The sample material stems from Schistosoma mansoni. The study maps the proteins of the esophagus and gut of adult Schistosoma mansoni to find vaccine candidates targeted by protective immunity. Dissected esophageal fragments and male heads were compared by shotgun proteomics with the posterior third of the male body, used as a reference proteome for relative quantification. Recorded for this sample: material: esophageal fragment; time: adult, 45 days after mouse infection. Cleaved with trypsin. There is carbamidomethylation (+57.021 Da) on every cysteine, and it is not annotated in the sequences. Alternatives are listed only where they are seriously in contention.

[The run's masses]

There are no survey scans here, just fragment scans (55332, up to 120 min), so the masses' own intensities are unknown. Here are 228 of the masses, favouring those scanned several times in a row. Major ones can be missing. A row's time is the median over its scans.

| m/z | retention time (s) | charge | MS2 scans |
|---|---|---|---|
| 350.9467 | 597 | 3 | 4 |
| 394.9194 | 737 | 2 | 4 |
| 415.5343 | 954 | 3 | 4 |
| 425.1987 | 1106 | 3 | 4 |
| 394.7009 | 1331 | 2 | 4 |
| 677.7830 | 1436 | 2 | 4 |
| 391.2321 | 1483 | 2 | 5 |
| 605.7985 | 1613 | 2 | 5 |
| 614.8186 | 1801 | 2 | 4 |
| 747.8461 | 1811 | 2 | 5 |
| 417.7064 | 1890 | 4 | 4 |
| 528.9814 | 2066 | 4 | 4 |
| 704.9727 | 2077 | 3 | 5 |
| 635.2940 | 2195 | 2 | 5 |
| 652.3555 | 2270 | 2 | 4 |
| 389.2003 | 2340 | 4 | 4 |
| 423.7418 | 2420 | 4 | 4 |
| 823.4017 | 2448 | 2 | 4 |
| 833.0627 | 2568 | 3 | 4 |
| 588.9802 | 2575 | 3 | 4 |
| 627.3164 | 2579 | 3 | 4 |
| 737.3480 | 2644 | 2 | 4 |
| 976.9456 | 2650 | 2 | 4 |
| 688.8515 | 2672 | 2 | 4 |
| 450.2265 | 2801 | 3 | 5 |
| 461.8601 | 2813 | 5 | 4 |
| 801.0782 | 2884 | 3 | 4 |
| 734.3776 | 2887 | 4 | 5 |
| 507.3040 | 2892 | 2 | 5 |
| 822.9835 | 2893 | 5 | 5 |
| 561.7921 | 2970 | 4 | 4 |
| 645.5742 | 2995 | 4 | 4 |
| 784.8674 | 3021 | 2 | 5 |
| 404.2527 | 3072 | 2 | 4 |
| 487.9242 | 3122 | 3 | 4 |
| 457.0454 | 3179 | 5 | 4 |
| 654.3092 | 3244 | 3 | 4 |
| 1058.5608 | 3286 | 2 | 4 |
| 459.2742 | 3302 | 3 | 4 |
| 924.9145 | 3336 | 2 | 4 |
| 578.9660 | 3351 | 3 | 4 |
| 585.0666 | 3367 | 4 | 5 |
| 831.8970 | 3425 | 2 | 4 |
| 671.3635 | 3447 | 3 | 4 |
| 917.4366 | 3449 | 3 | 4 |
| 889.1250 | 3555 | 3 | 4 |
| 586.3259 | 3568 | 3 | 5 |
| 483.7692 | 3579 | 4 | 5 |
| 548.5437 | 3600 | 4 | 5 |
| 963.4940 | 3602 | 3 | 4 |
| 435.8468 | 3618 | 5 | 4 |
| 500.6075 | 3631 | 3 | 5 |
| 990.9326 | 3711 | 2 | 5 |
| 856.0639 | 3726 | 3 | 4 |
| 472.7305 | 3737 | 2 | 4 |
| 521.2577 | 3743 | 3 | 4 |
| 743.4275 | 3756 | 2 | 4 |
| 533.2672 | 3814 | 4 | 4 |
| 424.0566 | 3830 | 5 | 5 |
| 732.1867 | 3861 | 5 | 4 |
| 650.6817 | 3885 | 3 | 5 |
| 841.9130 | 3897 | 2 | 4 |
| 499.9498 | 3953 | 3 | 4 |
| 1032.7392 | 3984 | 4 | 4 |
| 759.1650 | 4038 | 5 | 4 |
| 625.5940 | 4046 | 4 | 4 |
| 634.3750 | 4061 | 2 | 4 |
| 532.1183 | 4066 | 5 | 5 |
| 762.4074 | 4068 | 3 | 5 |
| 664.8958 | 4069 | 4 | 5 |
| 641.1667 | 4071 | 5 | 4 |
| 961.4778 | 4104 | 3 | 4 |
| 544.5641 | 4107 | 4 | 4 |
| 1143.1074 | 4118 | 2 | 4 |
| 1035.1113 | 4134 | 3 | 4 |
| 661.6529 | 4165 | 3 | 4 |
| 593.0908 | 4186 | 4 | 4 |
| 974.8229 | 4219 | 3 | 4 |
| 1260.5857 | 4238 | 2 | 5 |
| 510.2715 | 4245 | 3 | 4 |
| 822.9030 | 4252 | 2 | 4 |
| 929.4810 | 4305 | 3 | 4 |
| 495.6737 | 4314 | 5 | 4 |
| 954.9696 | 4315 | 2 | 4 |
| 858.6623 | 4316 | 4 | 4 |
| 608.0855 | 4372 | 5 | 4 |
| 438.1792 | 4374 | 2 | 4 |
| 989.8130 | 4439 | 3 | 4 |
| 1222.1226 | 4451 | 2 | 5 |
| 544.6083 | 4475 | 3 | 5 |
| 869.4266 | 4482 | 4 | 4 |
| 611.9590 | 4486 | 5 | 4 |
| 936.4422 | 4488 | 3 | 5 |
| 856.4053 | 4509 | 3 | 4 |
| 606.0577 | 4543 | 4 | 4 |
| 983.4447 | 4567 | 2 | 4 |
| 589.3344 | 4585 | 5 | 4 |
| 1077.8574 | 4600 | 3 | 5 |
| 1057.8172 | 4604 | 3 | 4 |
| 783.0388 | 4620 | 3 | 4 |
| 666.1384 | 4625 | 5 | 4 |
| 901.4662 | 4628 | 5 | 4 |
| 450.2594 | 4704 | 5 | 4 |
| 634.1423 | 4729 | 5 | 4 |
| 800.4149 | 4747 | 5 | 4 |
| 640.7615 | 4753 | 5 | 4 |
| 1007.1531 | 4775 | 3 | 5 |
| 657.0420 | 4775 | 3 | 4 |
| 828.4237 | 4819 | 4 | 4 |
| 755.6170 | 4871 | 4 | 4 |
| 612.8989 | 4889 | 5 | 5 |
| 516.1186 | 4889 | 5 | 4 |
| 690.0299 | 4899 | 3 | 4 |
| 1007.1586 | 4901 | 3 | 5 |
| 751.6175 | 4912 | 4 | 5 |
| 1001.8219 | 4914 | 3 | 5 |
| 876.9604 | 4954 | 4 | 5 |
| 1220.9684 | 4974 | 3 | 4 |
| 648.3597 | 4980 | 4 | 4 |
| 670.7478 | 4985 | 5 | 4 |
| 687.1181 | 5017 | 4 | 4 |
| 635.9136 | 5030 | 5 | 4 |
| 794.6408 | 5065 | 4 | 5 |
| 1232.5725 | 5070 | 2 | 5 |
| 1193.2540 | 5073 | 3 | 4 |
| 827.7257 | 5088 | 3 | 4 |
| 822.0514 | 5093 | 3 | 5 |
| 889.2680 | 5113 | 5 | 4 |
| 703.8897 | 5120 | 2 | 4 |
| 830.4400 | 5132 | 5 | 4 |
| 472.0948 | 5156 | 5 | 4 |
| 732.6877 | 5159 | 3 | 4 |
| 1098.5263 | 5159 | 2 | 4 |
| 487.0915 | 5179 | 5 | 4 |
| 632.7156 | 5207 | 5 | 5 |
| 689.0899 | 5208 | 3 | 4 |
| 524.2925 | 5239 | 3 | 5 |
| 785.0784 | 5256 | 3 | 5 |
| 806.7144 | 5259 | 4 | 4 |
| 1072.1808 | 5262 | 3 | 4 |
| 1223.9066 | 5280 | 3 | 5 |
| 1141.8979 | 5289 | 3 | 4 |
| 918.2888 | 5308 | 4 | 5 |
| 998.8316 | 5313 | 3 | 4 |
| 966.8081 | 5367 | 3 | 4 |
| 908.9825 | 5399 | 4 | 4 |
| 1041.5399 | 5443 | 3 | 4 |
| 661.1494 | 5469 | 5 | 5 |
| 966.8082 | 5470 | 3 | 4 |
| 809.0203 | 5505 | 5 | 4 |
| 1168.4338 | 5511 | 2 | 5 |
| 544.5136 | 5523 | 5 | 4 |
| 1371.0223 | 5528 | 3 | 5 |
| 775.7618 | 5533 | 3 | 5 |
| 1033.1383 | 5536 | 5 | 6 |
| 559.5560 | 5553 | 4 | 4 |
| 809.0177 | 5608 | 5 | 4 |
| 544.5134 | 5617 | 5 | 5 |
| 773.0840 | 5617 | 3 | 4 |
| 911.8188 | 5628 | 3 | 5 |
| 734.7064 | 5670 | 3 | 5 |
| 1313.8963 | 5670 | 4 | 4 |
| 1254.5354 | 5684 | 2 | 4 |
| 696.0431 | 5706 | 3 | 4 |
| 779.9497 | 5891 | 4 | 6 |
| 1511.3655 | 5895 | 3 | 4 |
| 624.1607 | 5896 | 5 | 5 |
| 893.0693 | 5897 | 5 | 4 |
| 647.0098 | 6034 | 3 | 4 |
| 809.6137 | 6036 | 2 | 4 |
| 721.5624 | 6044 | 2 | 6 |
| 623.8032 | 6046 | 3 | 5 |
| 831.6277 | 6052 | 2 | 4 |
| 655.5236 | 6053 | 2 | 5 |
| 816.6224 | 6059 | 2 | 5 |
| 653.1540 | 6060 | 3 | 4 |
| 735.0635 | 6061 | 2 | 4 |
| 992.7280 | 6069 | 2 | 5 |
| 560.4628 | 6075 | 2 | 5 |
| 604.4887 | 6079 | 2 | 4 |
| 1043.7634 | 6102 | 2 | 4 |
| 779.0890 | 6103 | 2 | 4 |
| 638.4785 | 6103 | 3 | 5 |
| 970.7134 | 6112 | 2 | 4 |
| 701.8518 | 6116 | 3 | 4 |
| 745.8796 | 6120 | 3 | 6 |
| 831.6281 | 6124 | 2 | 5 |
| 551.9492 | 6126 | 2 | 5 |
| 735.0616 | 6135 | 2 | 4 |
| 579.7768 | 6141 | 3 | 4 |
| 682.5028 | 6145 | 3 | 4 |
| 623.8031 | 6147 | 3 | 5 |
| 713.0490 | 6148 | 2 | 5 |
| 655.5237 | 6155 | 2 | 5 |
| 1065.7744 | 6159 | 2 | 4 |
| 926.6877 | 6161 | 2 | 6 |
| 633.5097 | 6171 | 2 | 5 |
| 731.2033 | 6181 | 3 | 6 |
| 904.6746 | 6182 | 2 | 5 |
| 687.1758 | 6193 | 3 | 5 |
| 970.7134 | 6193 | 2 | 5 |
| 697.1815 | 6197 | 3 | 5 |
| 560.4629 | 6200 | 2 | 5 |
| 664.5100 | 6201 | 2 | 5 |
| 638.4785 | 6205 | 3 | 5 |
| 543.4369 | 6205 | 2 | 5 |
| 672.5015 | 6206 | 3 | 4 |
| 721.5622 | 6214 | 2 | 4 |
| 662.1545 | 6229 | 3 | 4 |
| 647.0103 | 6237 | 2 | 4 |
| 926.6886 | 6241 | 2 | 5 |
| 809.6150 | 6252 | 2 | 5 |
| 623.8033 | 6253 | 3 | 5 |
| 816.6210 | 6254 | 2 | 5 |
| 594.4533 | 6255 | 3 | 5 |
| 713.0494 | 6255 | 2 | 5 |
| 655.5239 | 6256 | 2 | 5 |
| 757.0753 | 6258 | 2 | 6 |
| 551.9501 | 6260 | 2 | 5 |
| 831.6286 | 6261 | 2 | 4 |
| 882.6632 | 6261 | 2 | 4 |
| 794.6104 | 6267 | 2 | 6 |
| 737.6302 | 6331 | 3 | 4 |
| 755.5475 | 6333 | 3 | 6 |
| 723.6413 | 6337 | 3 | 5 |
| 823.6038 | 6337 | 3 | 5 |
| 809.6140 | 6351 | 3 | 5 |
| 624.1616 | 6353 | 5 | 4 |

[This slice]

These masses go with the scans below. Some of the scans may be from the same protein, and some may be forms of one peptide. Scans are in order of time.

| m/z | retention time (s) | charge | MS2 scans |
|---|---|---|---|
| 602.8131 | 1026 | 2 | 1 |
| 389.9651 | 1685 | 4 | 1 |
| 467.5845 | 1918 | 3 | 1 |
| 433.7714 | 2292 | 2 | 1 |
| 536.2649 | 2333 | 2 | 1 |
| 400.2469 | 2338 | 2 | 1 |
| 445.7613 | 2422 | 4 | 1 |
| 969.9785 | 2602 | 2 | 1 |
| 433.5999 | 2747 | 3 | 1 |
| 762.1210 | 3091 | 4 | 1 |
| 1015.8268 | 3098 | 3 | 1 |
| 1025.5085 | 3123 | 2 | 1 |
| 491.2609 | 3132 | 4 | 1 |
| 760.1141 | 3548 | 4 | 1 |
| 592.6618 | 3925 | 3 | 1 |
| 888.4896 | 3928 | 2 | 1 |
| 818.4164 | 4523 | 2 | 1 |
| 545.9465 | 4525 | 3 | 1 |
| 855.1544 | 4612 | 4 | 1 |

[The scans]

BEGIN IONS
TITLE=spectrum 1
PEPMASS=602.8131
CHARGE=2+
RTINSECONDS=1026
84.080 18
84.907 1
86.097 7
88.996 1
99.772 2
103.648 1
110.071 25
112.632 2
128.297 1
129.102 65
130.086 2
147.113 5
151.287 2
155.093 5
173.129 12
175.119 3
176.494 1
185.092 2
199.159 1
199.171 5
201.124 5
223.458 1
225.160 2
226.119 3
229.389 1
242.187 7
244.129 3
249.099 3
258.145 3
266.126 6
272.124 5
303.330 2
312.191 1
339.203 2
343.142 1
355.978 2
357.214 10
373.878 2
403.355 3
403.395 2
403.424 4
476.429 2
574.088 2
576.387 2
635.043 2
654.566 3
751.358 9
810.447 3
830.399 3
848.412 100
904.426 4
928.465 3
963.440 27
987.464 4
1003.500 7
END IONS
Proposed peptide: IKDPSSTETAR
Confidence in the match: 90%
Ion assignments: immonium K-NH3 = 84.08 | immonium L/I = 86.10 | y1 = 175.12 | internal PS = 185.09 | b2-NH3 = 225.16 | b2 = 242.19 | internal KD = 244.13 | internal PSS = 272.12 | b3-H2O = 339.20 | b3 = 357.21 | y7 = 751.36 | y8-H2O = 830.40 | y8 = 848.41 | y9 = 963.44

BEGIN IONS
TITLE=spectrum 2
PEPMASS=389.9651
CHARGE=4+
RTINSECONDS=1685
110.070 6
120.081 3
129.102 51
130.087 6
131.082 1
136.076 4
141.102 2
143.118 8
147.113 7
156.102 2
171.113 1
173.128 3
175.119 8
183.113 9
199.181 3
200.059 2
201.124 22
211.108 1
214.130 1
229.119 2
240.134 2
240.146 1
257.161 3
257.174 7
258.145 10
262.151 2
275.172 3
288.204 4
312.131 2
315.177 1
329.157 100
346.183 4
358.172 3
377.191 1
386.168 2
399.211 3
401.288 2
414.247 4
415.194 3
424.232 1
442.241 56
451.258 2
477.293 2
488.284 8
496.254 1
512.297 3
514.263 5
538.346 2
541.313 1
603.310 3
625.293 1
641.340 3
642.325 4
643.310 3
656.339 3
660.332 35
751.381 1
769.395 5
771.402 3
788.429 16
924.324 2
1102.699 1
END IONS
Proposed peptide: RGDIVDIKGDGGVQK
Confidence in the match: 99%
Ion assignments: y1-H2O = 129.10 | y1-NH3 = 130.09 | y1 = 147.11 | internal DI-CO = 201.12 | b2 = 214.13 | internal DI = 229.12 | y2-H2O = 257.16 | y2-NH3 = 258.15 | b5-H2O(2+) = 262.15 | y2 = 275.17 | b3-NH3 = 312.13 | b3 = 329.16 | internal KGDG = 358.17 | a4 = 414.25 | b4-H2O = 424.23 | b4 = 442.24 | y9(2+) = 451.26 | y5 = 488.28 | b5 = 541.31 | y6 = 603.31 | y7-H2O = 642.33 | y7-NH3 = 643.31 | b6 = 656.34 | y7 = 660.33 | y8-NH3 = 771.40 | y8 = 788.43

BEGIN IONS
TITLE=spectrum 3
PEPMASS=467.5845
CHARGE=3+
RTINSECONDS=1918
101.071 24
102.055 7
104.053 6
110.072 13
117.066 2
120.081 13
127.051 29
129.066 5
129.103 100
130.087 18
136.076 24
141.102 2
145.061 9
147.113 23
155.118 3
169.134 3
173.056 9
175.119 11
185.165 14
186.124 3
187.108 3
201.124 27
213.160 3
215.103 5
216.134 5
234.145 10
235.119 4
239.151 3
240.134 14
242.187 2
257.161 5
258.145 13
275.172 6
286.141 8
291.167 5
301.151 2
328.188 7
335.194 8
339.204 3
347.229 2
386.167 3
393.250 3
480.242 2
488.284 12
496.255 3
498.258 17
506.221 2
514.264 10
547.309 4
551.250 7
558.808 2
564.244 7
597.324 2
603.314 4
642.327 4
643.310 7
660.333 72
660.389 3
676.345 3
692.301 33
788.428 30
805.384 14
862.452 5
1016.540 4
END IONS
Compared with scan 2, the neutral mass is about 156.10 Da lighter. Recurring here: that scan's y1, y2, y5, y6, y7 and y8. Shifted by that mass: that scan's b3 to 173.06 (b2 here), b4 to 286.14 (b3 here).
Proposed peptide: GDIVDIKGDGGVQK
Confidence in the match: 99%
Ion assignments: immonium Q = 101.07 | y1-H2O = 129.10 | y1-NH3 = 130.09 | a2 = 145.06 | y1 = 147.11 | b2 = 173.06 | y4(2+) = 216.13 | y2-H2O = 257.16 | a3 = 258.15 | y2 = 275.17 | b3 = 286.14 | internal KGD = 301.15 | internal DIV = 328.19 | y5 = 488.28 | y6 = 603.31 | y7-H2O = 642.33 | y7-NH3 = 643.31 | y7 = 660.33 | y8 = 788.43 | y10 = 1016.54

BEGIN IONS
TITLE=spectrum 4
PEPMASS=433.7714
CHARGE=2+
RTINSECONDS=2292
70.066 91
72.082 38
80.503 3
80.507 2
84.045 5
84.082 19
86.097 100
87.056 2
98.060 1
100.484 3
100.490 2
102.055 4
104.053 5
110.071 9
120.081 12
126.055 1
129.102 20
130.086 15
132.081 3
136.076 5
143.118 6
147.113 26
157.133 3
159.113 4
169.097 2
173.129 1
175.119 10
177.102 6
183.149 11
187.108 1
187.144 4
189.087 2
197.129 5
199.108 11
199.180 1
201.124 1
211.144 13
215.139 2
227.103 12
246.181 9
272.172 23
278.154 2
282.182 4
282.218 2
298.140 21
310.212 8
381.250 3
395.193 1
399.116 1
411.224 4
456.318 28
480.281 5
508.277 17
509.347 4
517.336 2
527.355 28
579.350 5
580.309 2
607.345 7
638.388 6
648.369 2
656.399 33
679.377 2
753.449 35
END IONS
Proposed peptide: LPEAPLVK
Confidence in the match: 99%
Ion assignments: immonium P = 70.07 | immonium V = 72.08 | immonium E-H2O = 84.05 | immonium K-NH3 = 84.08 | immonium L/I = 86.10 | immonium E = 102.06 | y1-H2O = 129.10 | y1-NH3 = 130.09 | y1 = 147.11 | internal AP = 169.10 | a2 = 183.15 | internal PE-CO = 199.11 | b2 = 211.14 | internal PE = 227.10 | y2 = 246.18 | internal APL = 282.18 | internal PEA = 298.14 | internal PLV = 310.21 | internal APLV = 381.25 | internal PEAP = 395.19 | b4 = 411.22 | y4 = 456.32 | a5 = 480.28 | b5 = 508.28 | y5 = 527.36 | internal PEAPLV = 607.35 | y6-H2O = 638.39 | y6 = 656.40 | y7 = 753.45

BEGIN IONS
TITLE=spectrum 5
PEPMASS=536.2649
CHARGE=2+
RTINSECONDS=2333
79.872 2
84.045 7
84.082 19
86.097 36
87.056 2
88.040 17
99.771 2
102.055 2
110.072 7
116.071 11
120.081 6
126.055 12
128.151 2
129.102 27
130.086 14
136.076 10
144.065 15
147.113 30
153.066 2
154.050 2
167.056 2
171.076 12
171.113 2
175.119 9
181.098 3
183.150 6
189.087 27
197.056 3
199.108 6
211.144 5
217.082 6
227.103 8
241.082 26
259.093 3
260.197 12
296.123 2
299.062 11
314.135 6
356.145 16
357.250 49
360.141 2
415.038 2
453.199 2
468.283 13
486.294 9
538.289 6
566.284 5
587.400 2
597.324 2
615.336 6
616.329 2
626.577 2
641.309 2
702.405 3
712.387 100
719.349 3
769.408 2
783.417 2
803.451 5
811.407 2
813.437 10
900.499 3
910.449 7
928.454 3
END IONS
Proposed peptide: (+42.01)-TDTPEEPLK
Confidence in the match: 99%
Ion assignments: immonium E-H2O = 84.05 | immonium K-NH3 = 84.08 | immonium L/I = 86.10 | immonium D = 88.04 | immonium E = 102.06 | a1 = 116.07 | y1-H2O = 129.10 | y1-NH3 = 130.09 | b1 = 144.07 | y1 = 147.11 | internal TP-CO = 171.11 | internal TP-H2O = 181.10 | internal PL-CO = 183.15 | internal DT-CO = 189.09 | internal TP = 199.11 | internal PL = 211.14 | internal DT = 217.08 | internal PE = 227.10 | b2-H2O = 241.08 | b2 = 259.09 | y2 = 260.20 | internal DTP-H2O = 296.12 | internal DTP = 314.14 | internal PEE = 356.15 | y3 = 357.25 | b3 = 360.14 | internal PEEP = 453.20 | y4-H2O = 468.28 | y4 = 486.29 | internal PEEPL = 566.28 | y5-H2O = 597.32 | y5 = 615.34 | y6 = 712.39 | y7 = 813.44 | y8-H2O = 910.45 | y8 = 928.45

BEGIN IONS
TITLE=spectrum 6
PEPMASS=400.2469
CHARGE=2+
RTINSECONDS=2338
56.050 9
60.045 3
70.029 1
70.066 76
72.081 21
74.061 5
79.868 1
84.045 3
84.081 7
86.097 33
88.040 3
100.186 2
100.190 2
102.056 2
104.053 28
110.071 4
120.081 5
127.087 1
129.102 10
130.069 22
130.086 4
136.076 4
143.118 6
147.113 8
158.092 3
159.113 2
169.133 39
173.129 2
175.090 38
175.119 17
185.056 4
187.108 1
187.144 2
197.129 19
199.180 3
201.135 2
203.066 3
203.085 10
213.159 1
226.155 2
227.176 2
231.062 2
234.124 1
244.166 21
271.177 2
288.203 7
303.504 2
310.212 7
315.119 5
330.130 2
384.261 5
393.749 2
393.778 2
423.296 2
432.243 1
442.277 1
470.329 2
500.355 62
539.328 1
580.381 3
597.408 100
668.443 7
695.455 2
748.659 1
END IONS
Proposed peptide: MAPVLIR
Confidence in the match: 99%
Ion assignments: immonium P = 70.07 | immonium V = 72.08 | immonium L/I = 86.10 | immonium M = 104.05 | y1-NH3 = 158.09 | internal PV-CO = 169.13 | a2 = 175.09 | y1 = 175.12 | internal PV = 197.13 | internal LI-CO = 199.18 | b2 = 203.09 | internal VL = 213.16 | internal LI = 227.18 | y2-NH3 = 271.18 | y2 = 288.20 | internal PVL = 310.21 | y3-NH3 = 384.26 | internal PVLI = 423.30 | y4 = 500.36 | y5-NH3 = 580.38 | y5 = 597.41 | y6 = 668.44

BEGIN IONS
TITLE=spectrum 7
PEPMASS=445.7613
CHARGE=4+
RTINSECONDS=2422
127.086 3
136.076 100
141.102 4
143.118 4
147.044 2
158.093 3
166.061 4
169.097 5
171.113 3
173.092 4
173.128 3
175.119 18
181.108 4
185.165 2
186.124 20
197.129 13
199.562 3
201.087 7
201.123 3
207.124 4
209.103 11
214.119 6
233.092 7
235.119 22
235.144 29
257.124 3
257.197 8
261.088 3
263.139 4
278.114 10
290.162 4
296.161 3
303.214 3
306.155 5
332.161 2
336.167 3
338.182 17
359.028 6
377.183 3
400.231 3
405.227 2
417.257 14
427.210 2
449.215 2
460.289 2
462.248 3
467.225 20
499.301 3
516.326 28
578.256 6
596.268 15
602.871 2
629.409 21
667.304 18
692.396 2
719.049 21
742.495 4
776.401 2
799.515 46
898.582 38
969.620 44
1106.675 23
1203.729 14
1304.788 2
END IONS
Proposed peptide: VYNVTPHAVGIIVNKR
Confidence in the match: 99%
Ion assignments: immonium Y = 136.08 | internal AV-CO = 143.12 | y1-NH3 = 158.09 | internal AV = 171.11 | internal VT-CO = 173.13 | y1 = 175.12 | internal HA-CO = 181.11 | internal NV-CO = 186.12 | internal VT = 201.12 | internal PH-CO = 207.12 | internal HA = 209.10 | internal NV = 214.12 | internal PH = 235.12 | a2 = 235.14 | b2 = 263.14 | internal YN = 278.11 | y2 = 303.21 | internal PHA = 306.16 | internal TPH = 336.17 | b3 = 377.18 | y3-NH3 = 400.23 | internal PHAV = 405.23 | y3 = 417.26 | internal PHAVG = 462.25 | y4-NH3 = 499.30 | y4 = 516.33 | y5 = 629.41 | y6 = 742.50 | y7 = 799.52 | y8 = 898.58 | y9 = 969.62 | y10 = 1106.68 | y11 = 1203.73 | y12 = 1304.79

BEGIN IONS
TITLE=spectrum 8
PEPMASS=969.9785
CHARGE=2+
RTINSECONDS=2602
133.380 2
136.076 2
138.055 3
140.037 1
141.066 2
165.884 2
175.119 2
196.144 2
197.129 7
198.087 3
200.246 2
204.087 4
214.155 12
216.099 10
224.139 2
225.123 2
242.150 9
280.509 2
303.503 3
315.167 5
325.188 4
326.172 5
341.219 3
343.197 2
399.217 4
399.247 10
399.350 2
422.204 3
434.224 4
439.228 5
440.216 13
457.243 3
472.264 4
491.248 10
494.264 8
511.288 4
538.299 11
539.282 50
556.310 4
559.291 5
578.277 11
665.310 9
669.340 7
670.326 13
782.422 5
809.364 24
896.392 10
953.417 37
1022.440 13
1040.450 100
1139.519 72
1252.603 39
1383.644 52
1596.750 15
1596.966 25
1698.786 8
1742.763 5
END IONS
Proposed peptide: QLTNVMLVSGSGSSSGGTEK
Confidence in the match: 99%
Ion assignments: internal TN-H2O = 198.09 | a2 = 214.16 | internal TN = 216.10 | b2-H2O = 224.14 | b2-NH3 = 225.12 | b2 = 242.15 | internal TNV = 315.17 | b3-H2O = 325.19 | b3-NH3 = 326.17 | b3 = 343.20 | y4 = 434.22 | b4-H2O = 439.23 | b4-NH3 = 440.22 | b4 = 457.24 | y5 = 491.25 | b5-H2O = 538.30 | b5-NH3 = 539.28 | b5 = 556.31 | y6 = 578.28 | y7 = 665.31 | b6-H2O = 669.34 | b6-NH3 = 670.33 | b7-H2O = 782.42 | y9 = 809.36 | y10 = 896.39 | y11 = 953.42 | y12-H2O = 1022.44 | y12 = 1040.45 | y13 = 1139.52 | y14 = 1252.60 | y15 = 1383.64 | y17 = 1596.75

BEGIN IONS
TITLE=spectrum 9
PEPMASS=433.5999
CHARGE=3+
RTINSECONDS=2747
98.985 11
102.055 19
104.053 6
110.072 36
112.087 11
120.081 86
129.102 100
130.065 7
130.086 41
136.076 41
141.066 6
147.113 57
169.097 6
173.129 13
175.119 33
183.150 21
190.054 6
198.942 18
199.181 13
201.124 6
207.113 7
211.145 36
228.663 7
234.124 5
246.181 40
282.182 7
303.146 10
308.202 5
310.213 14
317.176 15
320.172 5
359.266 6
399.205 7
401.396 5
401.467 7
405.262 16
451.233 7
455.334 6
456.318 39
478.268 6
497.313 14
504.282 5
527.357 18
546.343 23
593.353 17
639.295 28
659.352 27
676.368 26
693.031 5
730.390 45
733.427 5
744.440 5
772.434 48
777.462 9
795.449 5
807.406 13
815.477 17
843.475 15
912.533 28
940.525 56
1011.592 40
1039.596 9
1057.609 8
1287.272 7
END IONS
Compared with scan 4, this peptide measures about 432.25 Da heavier. The peaks in common include that scan's y1, y2, y4 and y5. Moved by the same mass: that scan's b4 to 843.48 (b7 here), b5 to 940.53 (b8 here).
Proposed peptide: LYRLPEAPLVK
Confidence in the match: 99%
Ion assignments: immonium E = 102.06 | immonium R-NH3 = 112.09 | y1-H2O = 129.10 | y1-NH3 = 130.09 | immonium Y = 136.08 | y1 = 147.11 | y4(2+) = 228.66 | y2 = 246.18 | internal APL = 282.18 | internal PLV = 310.21 | y3 = 359.27 | a3 = 405.26 | y4 = 456.32 | y5 = 527.36 | b4 = 546.34 | y10(2+) = 593.35 | a6 = 744.44 | b6 = 772.43 | a7 = 815.48 | b7 = 843.48 | a8 = 912.53 | b8 = 940.53

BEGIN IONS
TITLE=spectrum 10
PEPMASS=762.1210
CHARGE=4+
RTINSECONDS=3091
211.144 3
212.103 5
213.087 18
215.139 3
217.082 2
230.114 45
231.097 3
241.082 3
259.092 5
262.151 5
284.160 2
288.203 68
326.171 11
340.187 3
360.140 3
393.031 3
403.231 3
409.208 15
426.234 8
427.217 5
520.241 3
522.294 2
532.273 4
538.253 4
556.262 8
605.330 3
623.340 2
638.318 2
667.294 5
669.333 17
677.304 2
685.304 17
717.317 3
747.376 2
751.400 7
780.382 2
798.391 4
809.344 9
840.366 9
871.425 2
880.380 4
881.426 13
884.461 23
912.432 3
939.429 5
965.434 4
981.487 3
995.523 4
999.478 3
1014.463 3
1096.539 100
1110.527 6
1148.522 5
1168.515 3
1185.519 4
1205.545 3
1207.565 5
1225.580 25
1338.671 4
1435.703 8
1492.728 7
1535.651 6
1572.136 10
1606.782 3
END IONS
Proposed peptide: TQPVPDLTEEITDNGPIEPDSKHEDIR
Confidence in the match: 99%
Ion assignments: internal PI = 211.14 | b2-H2O = 212.10 | b2-NH3 = 213.09 | internal LT = 215.14 | internal TD = 217.08 | b2 = 230.11 | internal TE = 231.10 | internal EE-H2O = 241.08 | internal EE = 259.09 | y2 = 288.20 | internal PDL = 326.17 | internal PIE = 340.19 | internal TEE = 360.14 | y3 = 403.23 | b4-NH3 = 409.21 | b4 = 426.23 | internal PDLT = 427.22 | internal PVPDL = 522.29 | y4 = 532.27 | internal PDLTE = 556.26 | internal PVPDLT = 623.34 | b6 = 638.32 | y5 = 669.33 | internal PDLTEE = 685.30 | b7 = 751.40 | y7 = 884.46 | b9 = 981.49 | y8 = 999.48 | y9 = 1096.54 | b10 = 1110.53 | y10-H2O = 1207.57 | y10 = 1225.58 | y11 = 1338.67 | y12 = 1435.70 | y13 = 1492.73 | y14 = 1606.78

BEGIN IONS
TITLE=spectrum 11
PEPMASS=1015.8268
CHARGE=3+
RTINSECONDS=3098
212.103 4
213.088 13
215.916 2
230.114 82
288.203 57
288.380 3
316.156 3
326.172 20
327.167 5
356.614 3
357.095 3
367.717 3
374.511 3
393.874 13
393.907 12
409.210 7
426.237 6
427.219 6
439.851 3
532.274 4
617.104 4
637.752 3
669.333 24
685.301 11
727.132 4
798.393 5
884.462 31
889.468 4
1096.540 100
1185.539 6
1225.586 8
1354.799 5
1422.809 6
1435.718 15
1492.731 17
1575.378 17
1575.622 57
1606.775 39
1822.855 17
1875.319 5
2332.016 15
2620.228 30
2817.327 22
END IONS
The same neutral mass as scan 10, at another charge and at about the same time. The peaks in common include that scan's y4, y5, y7, y9, y10, y12, y13 and y14.
Proposed peptide: TQPVPDLTEEITDNGPIEPDSKHEDIR
Confidence in the match: 99%
Ion assignments: b2-H2O = 212.10 | b2-NH3 = 213.09 | b2 = 230.11 | y2 = 288.20 | internal PDL = 326.17 | b3 = 327.17 | b4-NH3 = 409.21 | b4 = 426.24 | internal PDLT = 427.22 | y4 = 532.27 | y5 = 669.33 | internal PDLTEE = 685.30 | y7 = 884.46 | y9 = 1096.54 | y10 = 1225.59 | y12 = 1435.72 | y13 = 1492.73 | y14 = 1606.78 | y16 = 1822.86 | y23 = 2620.23

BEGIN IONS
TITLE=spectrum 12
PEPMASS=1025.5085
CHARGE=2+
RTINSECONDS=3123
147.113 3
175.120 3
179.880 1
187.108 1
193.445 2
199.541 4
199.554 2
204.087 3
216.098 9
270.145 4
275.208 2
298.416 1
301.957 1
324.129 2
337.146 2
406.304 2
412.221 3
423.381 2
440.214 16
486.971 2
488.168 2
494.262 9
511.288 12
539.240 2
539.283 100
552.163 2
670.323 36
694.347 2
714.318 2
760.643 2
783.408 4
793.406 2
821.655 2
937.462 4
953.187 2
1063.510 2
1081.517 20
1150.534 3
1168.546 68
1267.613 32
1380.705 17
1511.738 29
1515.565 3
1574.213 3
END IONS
Proposed peptide: (-17.03)-QLTNVMLVSGSGSSSGGTEKK
Confidence in the match: 99%
Ion assignments: y1 = 147.11 | internal VS = 187.11 | internal TN = 216.10 | y2 = 275.21 | a4 = 412.22 | b4 = 440.21 | a5 = 511.29 | b5 = 539.28 | b6 = 670.32 | b7 = 783.41 | y8 = 793.41 | y10 = 937.46 | y12-H2O = 1063.51 | y12 = 1081.52 | y13-H2O = 1150.53 | y13 = 1168.55 | y14 = 1267.61 | y15 = 1380.71 | y16 = 1511.74

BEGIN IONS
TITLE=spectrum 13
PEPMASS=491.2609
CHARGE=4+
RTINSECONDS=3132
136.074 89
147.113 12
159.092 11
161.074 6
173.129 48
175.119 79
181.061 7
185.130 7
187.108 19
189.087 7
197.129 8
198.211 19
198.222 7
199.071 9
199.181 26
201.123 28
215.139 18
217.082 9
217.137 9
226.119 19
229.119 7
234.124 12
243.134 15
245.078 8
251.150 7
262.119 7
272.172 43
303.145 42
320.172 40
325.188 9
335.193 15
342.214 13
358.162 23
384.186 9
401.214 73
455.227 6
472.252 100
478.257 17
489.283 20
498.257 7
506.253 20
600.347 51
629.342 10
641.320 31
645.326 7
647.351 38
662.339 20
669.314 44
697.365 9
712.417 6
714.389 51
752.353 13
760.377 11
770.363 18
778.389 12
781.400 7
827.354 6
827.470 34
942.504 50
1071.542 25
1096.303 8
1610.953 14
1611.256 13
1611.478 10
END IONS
Proposed peptide: KVNFTGMLEDLNKAPER
Confidence in the match: 98%
Ion assignments: y1 = 175.12 | internal DL-CO = 201.12 | internal LE-CO = 215.14 | internal ED-CO = 217.08 | internal DL = 229.12 | internal NF-CO = 234.12 | internal LE = 243.13 | internal ED = 245.08 | internal NF = 262.12 | b3-NH3 = 325.19 | b3 = 342.21 | internal LED = 358.16 | y3-NH3 = 384.19 | y3 = 401.21 | y4-NH3 = 455.23 | y4 = 472.25 | b4 = 489.28 | y5 = 600.35 | b6-H2O = 629.34 | b6 = 647.35 | y6-NH3 = 697.37 | y6 = 714.39 | b7-H2O = 760.38 | b7 = 778.39 | b14(2+) = 781.40 | y7 = 827.47 | y8 = 942.50 | y9 = 1071.54

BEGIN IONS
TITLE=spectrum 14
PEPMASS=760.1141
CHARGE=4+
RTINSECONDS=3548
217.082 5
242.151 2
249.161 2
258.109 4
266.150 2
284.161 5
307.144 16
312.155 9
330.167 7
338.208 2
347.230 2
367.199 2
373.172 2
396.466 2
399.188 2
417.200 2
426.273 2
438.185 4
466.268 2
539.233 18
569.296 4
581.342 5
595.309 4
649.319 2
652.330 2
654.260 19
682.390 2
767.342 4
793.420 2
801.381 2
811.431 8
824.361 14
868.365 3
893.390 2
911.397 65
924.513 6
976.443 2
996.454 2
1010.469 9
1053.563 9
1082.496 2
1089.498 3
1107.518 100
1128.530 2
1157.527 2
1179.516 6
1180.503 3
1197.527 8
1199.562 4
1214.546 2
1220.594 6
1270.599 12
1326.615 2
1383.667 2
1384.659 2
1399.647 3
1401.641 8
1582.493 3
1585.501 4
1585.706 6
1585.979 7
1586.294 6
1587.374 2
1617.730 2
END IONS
Proposed peptide: TVESLMAADHNLDKEYLPVSGIDTMCK
Confidence in the match: 99%
Ion assignments: internal ES = 217.08 | internal AAD = 258.11 | internal PVS-H2O = 266.15 | internal PVS = 284.16 | y2 = 307.14 | b3-H2O = 312.16 | b3 = 330.17 | internal DKE = 373.17 | b4-H2O = 399.19 | b4 = 417.20 | y3 = 438.19 | y4 = 539.23 | internal PVSGID = 569.30 | y5 = 654.26 | y6 = 767.34 | y7 = 824.36 | y8-H2O = 893.39 | y8 = 911.40 | y9 = 1010.47 | y10 = 1107.52 | y11 = 1220.59 | y12 = 1383.67 | y12 13C = 1384.66

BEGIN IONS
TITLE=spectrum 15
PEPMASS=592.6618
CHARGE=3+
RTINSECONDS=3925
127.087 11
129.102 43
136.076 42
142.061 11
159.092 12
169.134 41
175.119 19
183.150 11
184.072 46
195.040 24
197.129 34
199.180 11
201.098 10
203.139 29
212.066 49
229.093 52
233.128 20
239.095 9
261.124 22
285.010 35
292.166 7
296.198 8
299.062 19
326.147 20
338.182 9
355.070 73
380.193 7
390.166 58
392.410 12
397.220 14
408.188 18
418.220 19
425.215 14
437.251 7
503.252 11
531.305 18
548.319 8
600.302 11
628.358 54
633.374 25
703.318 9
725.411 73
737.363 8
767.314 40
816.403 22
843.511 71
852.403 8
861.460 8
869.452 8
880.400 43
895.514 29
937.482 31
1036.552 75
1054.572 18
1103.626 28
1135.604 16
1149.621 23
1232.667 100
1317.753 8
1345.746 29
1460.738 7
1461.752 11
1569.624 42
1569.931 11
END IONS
Proposed peptide: NNPVVTVHPLPYELIA
Confidence in the match: 90%
Ion assignments: immonium Y = 136.08 | a2 = 201.10 | y2 = 203.14 | b2-NH3 = 212.07 | b2 = 229.09 | b3 = 326.15 | a4 = 397.22 | b4-NH3 = 408.19 | b4 = 425.22 | b8 = 861.46 | b10-NH3 = 1054.57
Probably co-isolated: M(+15.99)YRNEGLVGFYKGLPPLWGR/4 at m/z 593.06, with y1 = 175.12 | y3 = 418.22 | y4 = 531.31 | y5 = 628.36 | y6 = 725.41 | b6 = 767.31 | b7 = 880.40 | y8 = 895.51

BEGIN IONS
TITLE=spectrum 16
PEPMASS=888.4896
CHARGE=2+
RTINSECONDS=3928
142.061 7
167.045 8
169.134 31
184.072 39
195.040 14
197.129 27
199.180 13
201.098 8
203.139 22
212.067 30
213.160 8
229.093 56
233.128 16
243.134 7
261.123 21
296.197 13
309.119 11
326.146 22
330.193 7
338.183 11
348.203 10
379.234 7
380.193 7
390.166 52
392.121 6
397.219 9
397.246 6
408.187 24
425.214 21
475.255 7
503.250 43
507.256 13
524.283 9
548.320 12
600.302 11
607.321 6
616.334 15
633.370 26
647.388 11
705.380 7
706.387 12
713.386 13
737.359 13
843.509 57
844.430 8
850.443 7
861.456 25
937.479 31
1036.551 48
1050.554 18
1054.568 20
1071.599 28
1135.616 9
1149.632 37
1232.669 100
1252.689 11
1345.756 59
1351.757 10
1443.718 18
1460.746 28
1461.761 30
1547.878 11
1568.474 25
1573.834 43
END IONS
Same neutral mass as scan 15, at another charge and at about the same time. The peaks in common include that scan's b2, b3, b4, b8 and y2.
Proposed peptide: NNPVVTVHPLPYELIA
Confidence in the match: 99%
Ion assignments: a2 = 201.10 | y2 = 203.14 | b2-NH3 = 212.07 | b2 = 229.09 | internal PVV = 296.20 | b3-NH3 = 309.12 | b3 = 326.15 | internal TVH = 338.18 | internal HPL = 348.20 | internal PYE = 390.17 | a4 = 397.22 | internal PVVT = 397.25 | b4-NH3 = 408.19 | b4 = 425.21 | internal LPYE = 503.25 | b5-NH3 = 507.26 | b5 = 524.28 | internal PLPYE = 600.30 | b6-H2O = 607.32 | internal PYELI = 616.33 | internal PVVTVH = 633.37 | y6 = 705.38 | b7-H2O = 706.39 | internal PLPYEL = 713.39 | b8-NH3 = 844.43 | b8 = 861.46 | b10-NH3 = 1054.57 | b10 = 1071.60 | y11 = 1252.69 | y12 = 1351.76 | b13-NH3 = 1443.72 | b13 = 1460.75 | b13 13C = 1461.76 | y14 = 1547.88 | b14 = 1573.83

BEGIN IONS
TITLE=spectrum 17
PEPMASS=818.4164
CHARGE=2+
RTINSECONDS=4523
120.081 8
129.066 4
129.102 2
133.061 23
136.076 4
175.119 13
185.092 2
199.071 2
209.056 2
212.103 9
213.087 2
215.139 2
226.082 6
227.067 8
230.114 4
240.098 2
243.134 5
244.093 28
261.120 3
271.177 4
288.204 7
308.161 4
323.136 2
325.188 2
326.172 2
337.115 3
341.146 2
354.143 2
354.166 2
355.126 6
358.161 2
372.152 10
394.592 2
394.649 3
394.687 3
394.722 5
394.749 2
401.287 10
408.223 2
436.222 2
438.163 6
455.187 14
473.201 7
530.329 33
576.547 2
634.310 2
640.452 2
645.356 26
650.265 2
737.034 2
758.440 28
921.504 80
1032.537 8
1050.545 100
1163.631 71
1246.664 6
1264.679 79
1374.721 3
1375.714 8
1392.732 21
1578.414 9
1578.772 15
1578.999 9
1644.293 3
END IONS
Proposed peptide: DQQTLEYIDEILR
Confidence in the match: 99%
Ion assignments: immonium Y = 136.08 | y1 = 175.12 | internal QT-H2O = 212.10 | internal TL = 215.14 | b2-H2O = 226.08 | b2-NH3 = 227.07 | internal QT = 230.11 | internal LE = 243.13 | b2 = 244.09 | y2-NH3 = 271.18 | y2 = 288.20 | b3-H2O = 354.14 | b3-NH3 = 355.13 | internal IDE = 358.16 | b3 = 372.15 | y3 = 401.29 | b4-H2O = 455.19 | b4 = 473.20 | y4 = 530.33 | y5 = 645.36 | y6 = 758.44 | y7 = 921.50 | y8-H2O = 1032.54 | y8 = 1050.55 | y9 = 1163.63 | y10-H2O = 1246.66 | y10 = 1264.68 | y11-H2O = 1374.72 | y11-NH3 = 1375.71 | y11 = 1392.73

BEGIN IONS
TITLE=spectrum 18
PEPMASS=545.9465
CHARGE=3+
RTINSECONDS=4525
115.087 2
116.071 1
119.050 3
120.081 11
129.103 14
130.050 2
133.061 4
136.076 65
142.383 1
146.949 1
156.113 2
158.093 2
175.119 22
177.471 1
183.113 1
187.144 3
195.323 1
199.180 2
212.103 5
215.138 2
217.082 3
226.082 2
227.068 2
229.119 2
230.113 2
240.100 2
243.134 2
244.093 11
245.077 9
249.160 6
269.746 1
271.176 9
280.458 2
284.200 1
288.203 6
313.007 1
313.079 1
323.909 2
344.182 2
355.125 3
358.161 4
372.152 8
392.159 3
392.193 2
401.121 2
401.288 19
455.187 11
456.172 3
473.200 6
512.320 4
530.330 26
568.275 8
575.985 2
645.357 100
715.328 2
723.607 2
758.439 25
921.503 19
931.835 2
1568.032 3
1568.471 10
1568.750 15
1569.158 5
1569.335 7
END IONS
Same neutral mass as scan 17, in a different charge state and at about the same time. Recurring here: scan 17's b4, y1, y2, y3, y4, y5, y6 and y7.
Proposed peptide: DQQTLEYIDEILR
Confidence in the match: 99%
Ion assignments: immonium Y = 136.08 | y1-NH3 = 158.09 | y1 = 175.12 | internal TL-CO = 187.14 | internal QT-H2O = 212.10 | internal TL = 215.14 | internal DE-CO = 217.08 | b2-H2O = 226.08 | b2-NH3 = 227.07 | internal ID = 229.12 | internal QT = 230.11 | internal LE = 243.13 | b2 = 244.09 | internal DE = 245.08 | y2-NH3 = 271.18 | y2 = 288.20 | internal TLE = 344.18 | b3-NH3 = 355.13 | internal IDE = 358.16 | b3 = 372.15 | y3 = 401.29 | b4-H2O = 455.19 | b4-NH3 = 456.17 | b4 = 473.20 | y4-H2O = 512.32 | y4 = 530.33 | b5-H2O = 568.28 | y5 = 645.36 | b6 = 715.33 | y6 = 758.44 | y7 = 921.50

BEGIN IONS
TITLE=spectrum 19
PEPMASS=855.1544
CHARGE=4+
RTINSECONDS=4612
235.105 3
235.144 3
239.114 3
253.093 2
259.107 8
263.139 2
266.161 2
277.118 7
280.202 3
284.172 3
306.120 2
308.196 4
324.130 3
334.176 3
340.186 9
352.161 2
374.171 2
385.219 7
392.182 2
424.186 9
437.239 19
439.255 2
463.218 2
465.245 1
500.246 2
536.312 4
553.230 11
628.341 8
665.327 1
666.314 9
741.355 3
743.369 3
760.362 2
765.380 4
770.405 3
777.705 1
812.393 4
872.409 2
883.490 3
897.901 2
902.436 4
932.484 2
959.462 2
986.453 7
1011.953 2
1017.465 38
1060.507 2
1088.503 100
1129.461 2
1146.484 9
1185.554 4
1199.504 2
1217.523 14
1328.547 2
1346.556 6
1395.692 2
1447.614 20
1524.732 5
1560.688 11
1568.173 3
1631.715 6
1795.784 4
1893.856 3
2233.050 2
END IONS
Proposed peptide: (+42.01)-SFFELVHDAPPIEVYALTEACNEDKDTHK
Confidence in the match: 99%
Ion assignments: internal YA = 235.11 | internal VY-CO = 235.14 | internal TH = 239.11 | internal HD = 253.09 | b2-H2O = 259.11 | internal VY = 263.14 | y2-H2O = 266.16 | b2 = 277.12 | y2 = 284.17 | internal PPI = 308.20 | internal HDA = 324.13 | internal VYA = 334.18 | internal PIE = 340.19 | internal VHD = 352.16 | internal EVY-H2O = 374.17 | y3 = 385.22 | internal EVY = 392.18 | b3 = 424.19 | internal PPIE = 437.24 | internal PIEV = 439.26 | internal EVYA = 463.22 | internal LVHD = 465.25 | y4 = 500.25 | b4 = 553.23 | y5 = 628.34 | b5 = 666.31 | y6 = 743.37 | b6 = 765.38 | y7 = 872.41 | y15(2+) = 897.90 | b7 = 902.44 | y8 = 986.45 | y17(2+) = 1011.95 | b8 = 1017.47 | a9 = 1060.51 | b9 = 1088.50 | y9-NH3 = 1129.46 | y9 = 1146.48 | b10 = 1185.55 | y10-H2O = 1199.50 | y10 = 1217.52 | y11-H2O = 1328.55 | y11 = 1346.56 | b12 = 1395.69 | y12 = 1447.61 | b13 = 1524.73 | y13 = 1560.69 | y14 = 1631.72 | y16 = 1893.86 | y19 = 2233.05

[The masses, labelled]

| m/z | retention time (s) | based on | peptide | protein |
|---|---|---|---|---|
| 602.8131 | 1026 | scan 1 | IKDPSSTETAR | Pre-mRNA-splicing factor SYF2 (G4VCS4) |
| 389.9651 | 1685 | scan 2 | RGDIVDIKGDGGVQK | Large ribosomal subunit protein eL21 (G4VEA9) |
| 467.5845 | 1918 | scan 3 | GDIVDIKGDGGVQK | Large ribosomal subunit protein eL21 (G4VEA9) |
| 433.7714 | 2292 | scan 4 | LPEAPLVK | Glycylpeptide N-tetradecanoyltransferase (A0A3Q0KKD2) |
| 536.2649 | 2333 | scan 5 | (+42.01)-TDTPEEPLK | Glycylpeptide N-tetradecanoyltransferase (A0A3Q0KKD2) |
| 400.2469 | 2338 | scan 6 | MAPVLIR | Glycylpeptide N-tetradecanoyltransferase (A0A3Q0KKD2) |
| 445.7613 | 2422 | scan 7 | VYNVTPHAVGIIVNKR | Large ribosomal subunit protein eL21 (G4VEA9) |
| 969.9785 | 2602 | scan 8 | QLTNVMLVSGSGSSSGGTEK | Glycylpeptide N-tetradecanoyltransferase (A0A3Q0KKD2) |
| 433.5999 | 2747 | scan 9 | LYRLPEAPLVK | Glycylpeptide N-tetradecanoyltransferase (A0A3Q0KKD2) |
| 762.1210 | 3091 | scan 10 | TQPVPDLTEEITDNGPIEPDSKHEDIR | Glycylpeptide N-tetradecanoyltransferase (A0A3Q0KKD2) |
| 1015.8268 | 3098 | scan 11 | TQPVPDLTEEITDNGPIEPDSKHEDIR | Glycylpeptide N-tetradecanoyltransferase (A0A3Q0KKD2) |
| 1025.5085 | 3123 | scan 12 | (-17.03)-QLTNVMLVSGSGSSSGGTEKK | Glycylpeptide N-tetradecanoyltransferase (A0A3Q0KKD2) |
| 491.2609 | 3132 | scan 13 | KVNFTGMLEDLNKAPER | Aspartate aminotransferase (G4VC15) |
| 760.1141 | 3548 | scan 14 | TVESLMAADHNLDKEYLPVSGIDTMCK | Aspartate aminotransferase (G4VC15) |
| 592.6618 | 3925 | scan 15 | NNPVVTVHPLPYELIA | Large ribosomal subunit protein eL21 (G4VEA9) |
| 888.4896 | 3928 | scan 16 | NNPVVTVHPLPYELIA | Large ribosomal subunit protein eL21 (G4VEA9) |
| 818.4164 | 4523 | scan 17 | DQQTLEYIDEILR | Pre-mRNA-splicing factor SYF2 (G4VCS4) |
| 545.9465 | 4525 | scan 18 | DQQTLEYIDEILR | Pre-mRNA-splicing factor SYF2 (G4VCS4) |
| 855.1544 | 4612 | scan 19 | (+42.01)-SFFELVHDAPPIEVYALTEACNEDKDTHK | Aspartate aminotransferase (G4VC15) |

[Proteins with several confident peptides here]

- Scans 1, 17 and 18: 2 peptides of Pre-mRNA-splicing factor SYF2 (G4VCS4). These scans cover residues 84-96 and 153-163 of its 296 residues.
- Scans 2, 3, 7, 15 and 16: 4 peptides of Large ribosomal subunit protein eL21 (G4VEA9). These scans cover residues 36-50, 64-79 and 145-160 of its 160 residues.
- Scans 4, 5, 6, 8, 9, 10, 11 and 12: 7 peptides of Glycylpeptide N-tetradecanoyltransferase (A0A3Q0KKD2). These scans cover residues 2-10, 52-72, 82-108, 221-227 and 288-298 of its 458 residues.
- Scans 13, 14 and 19: 3 peptides of Aspartate aminotransferase (G4VC15). These scans cover residues 2-30, 53-79 and 159-175 of its 405 residues.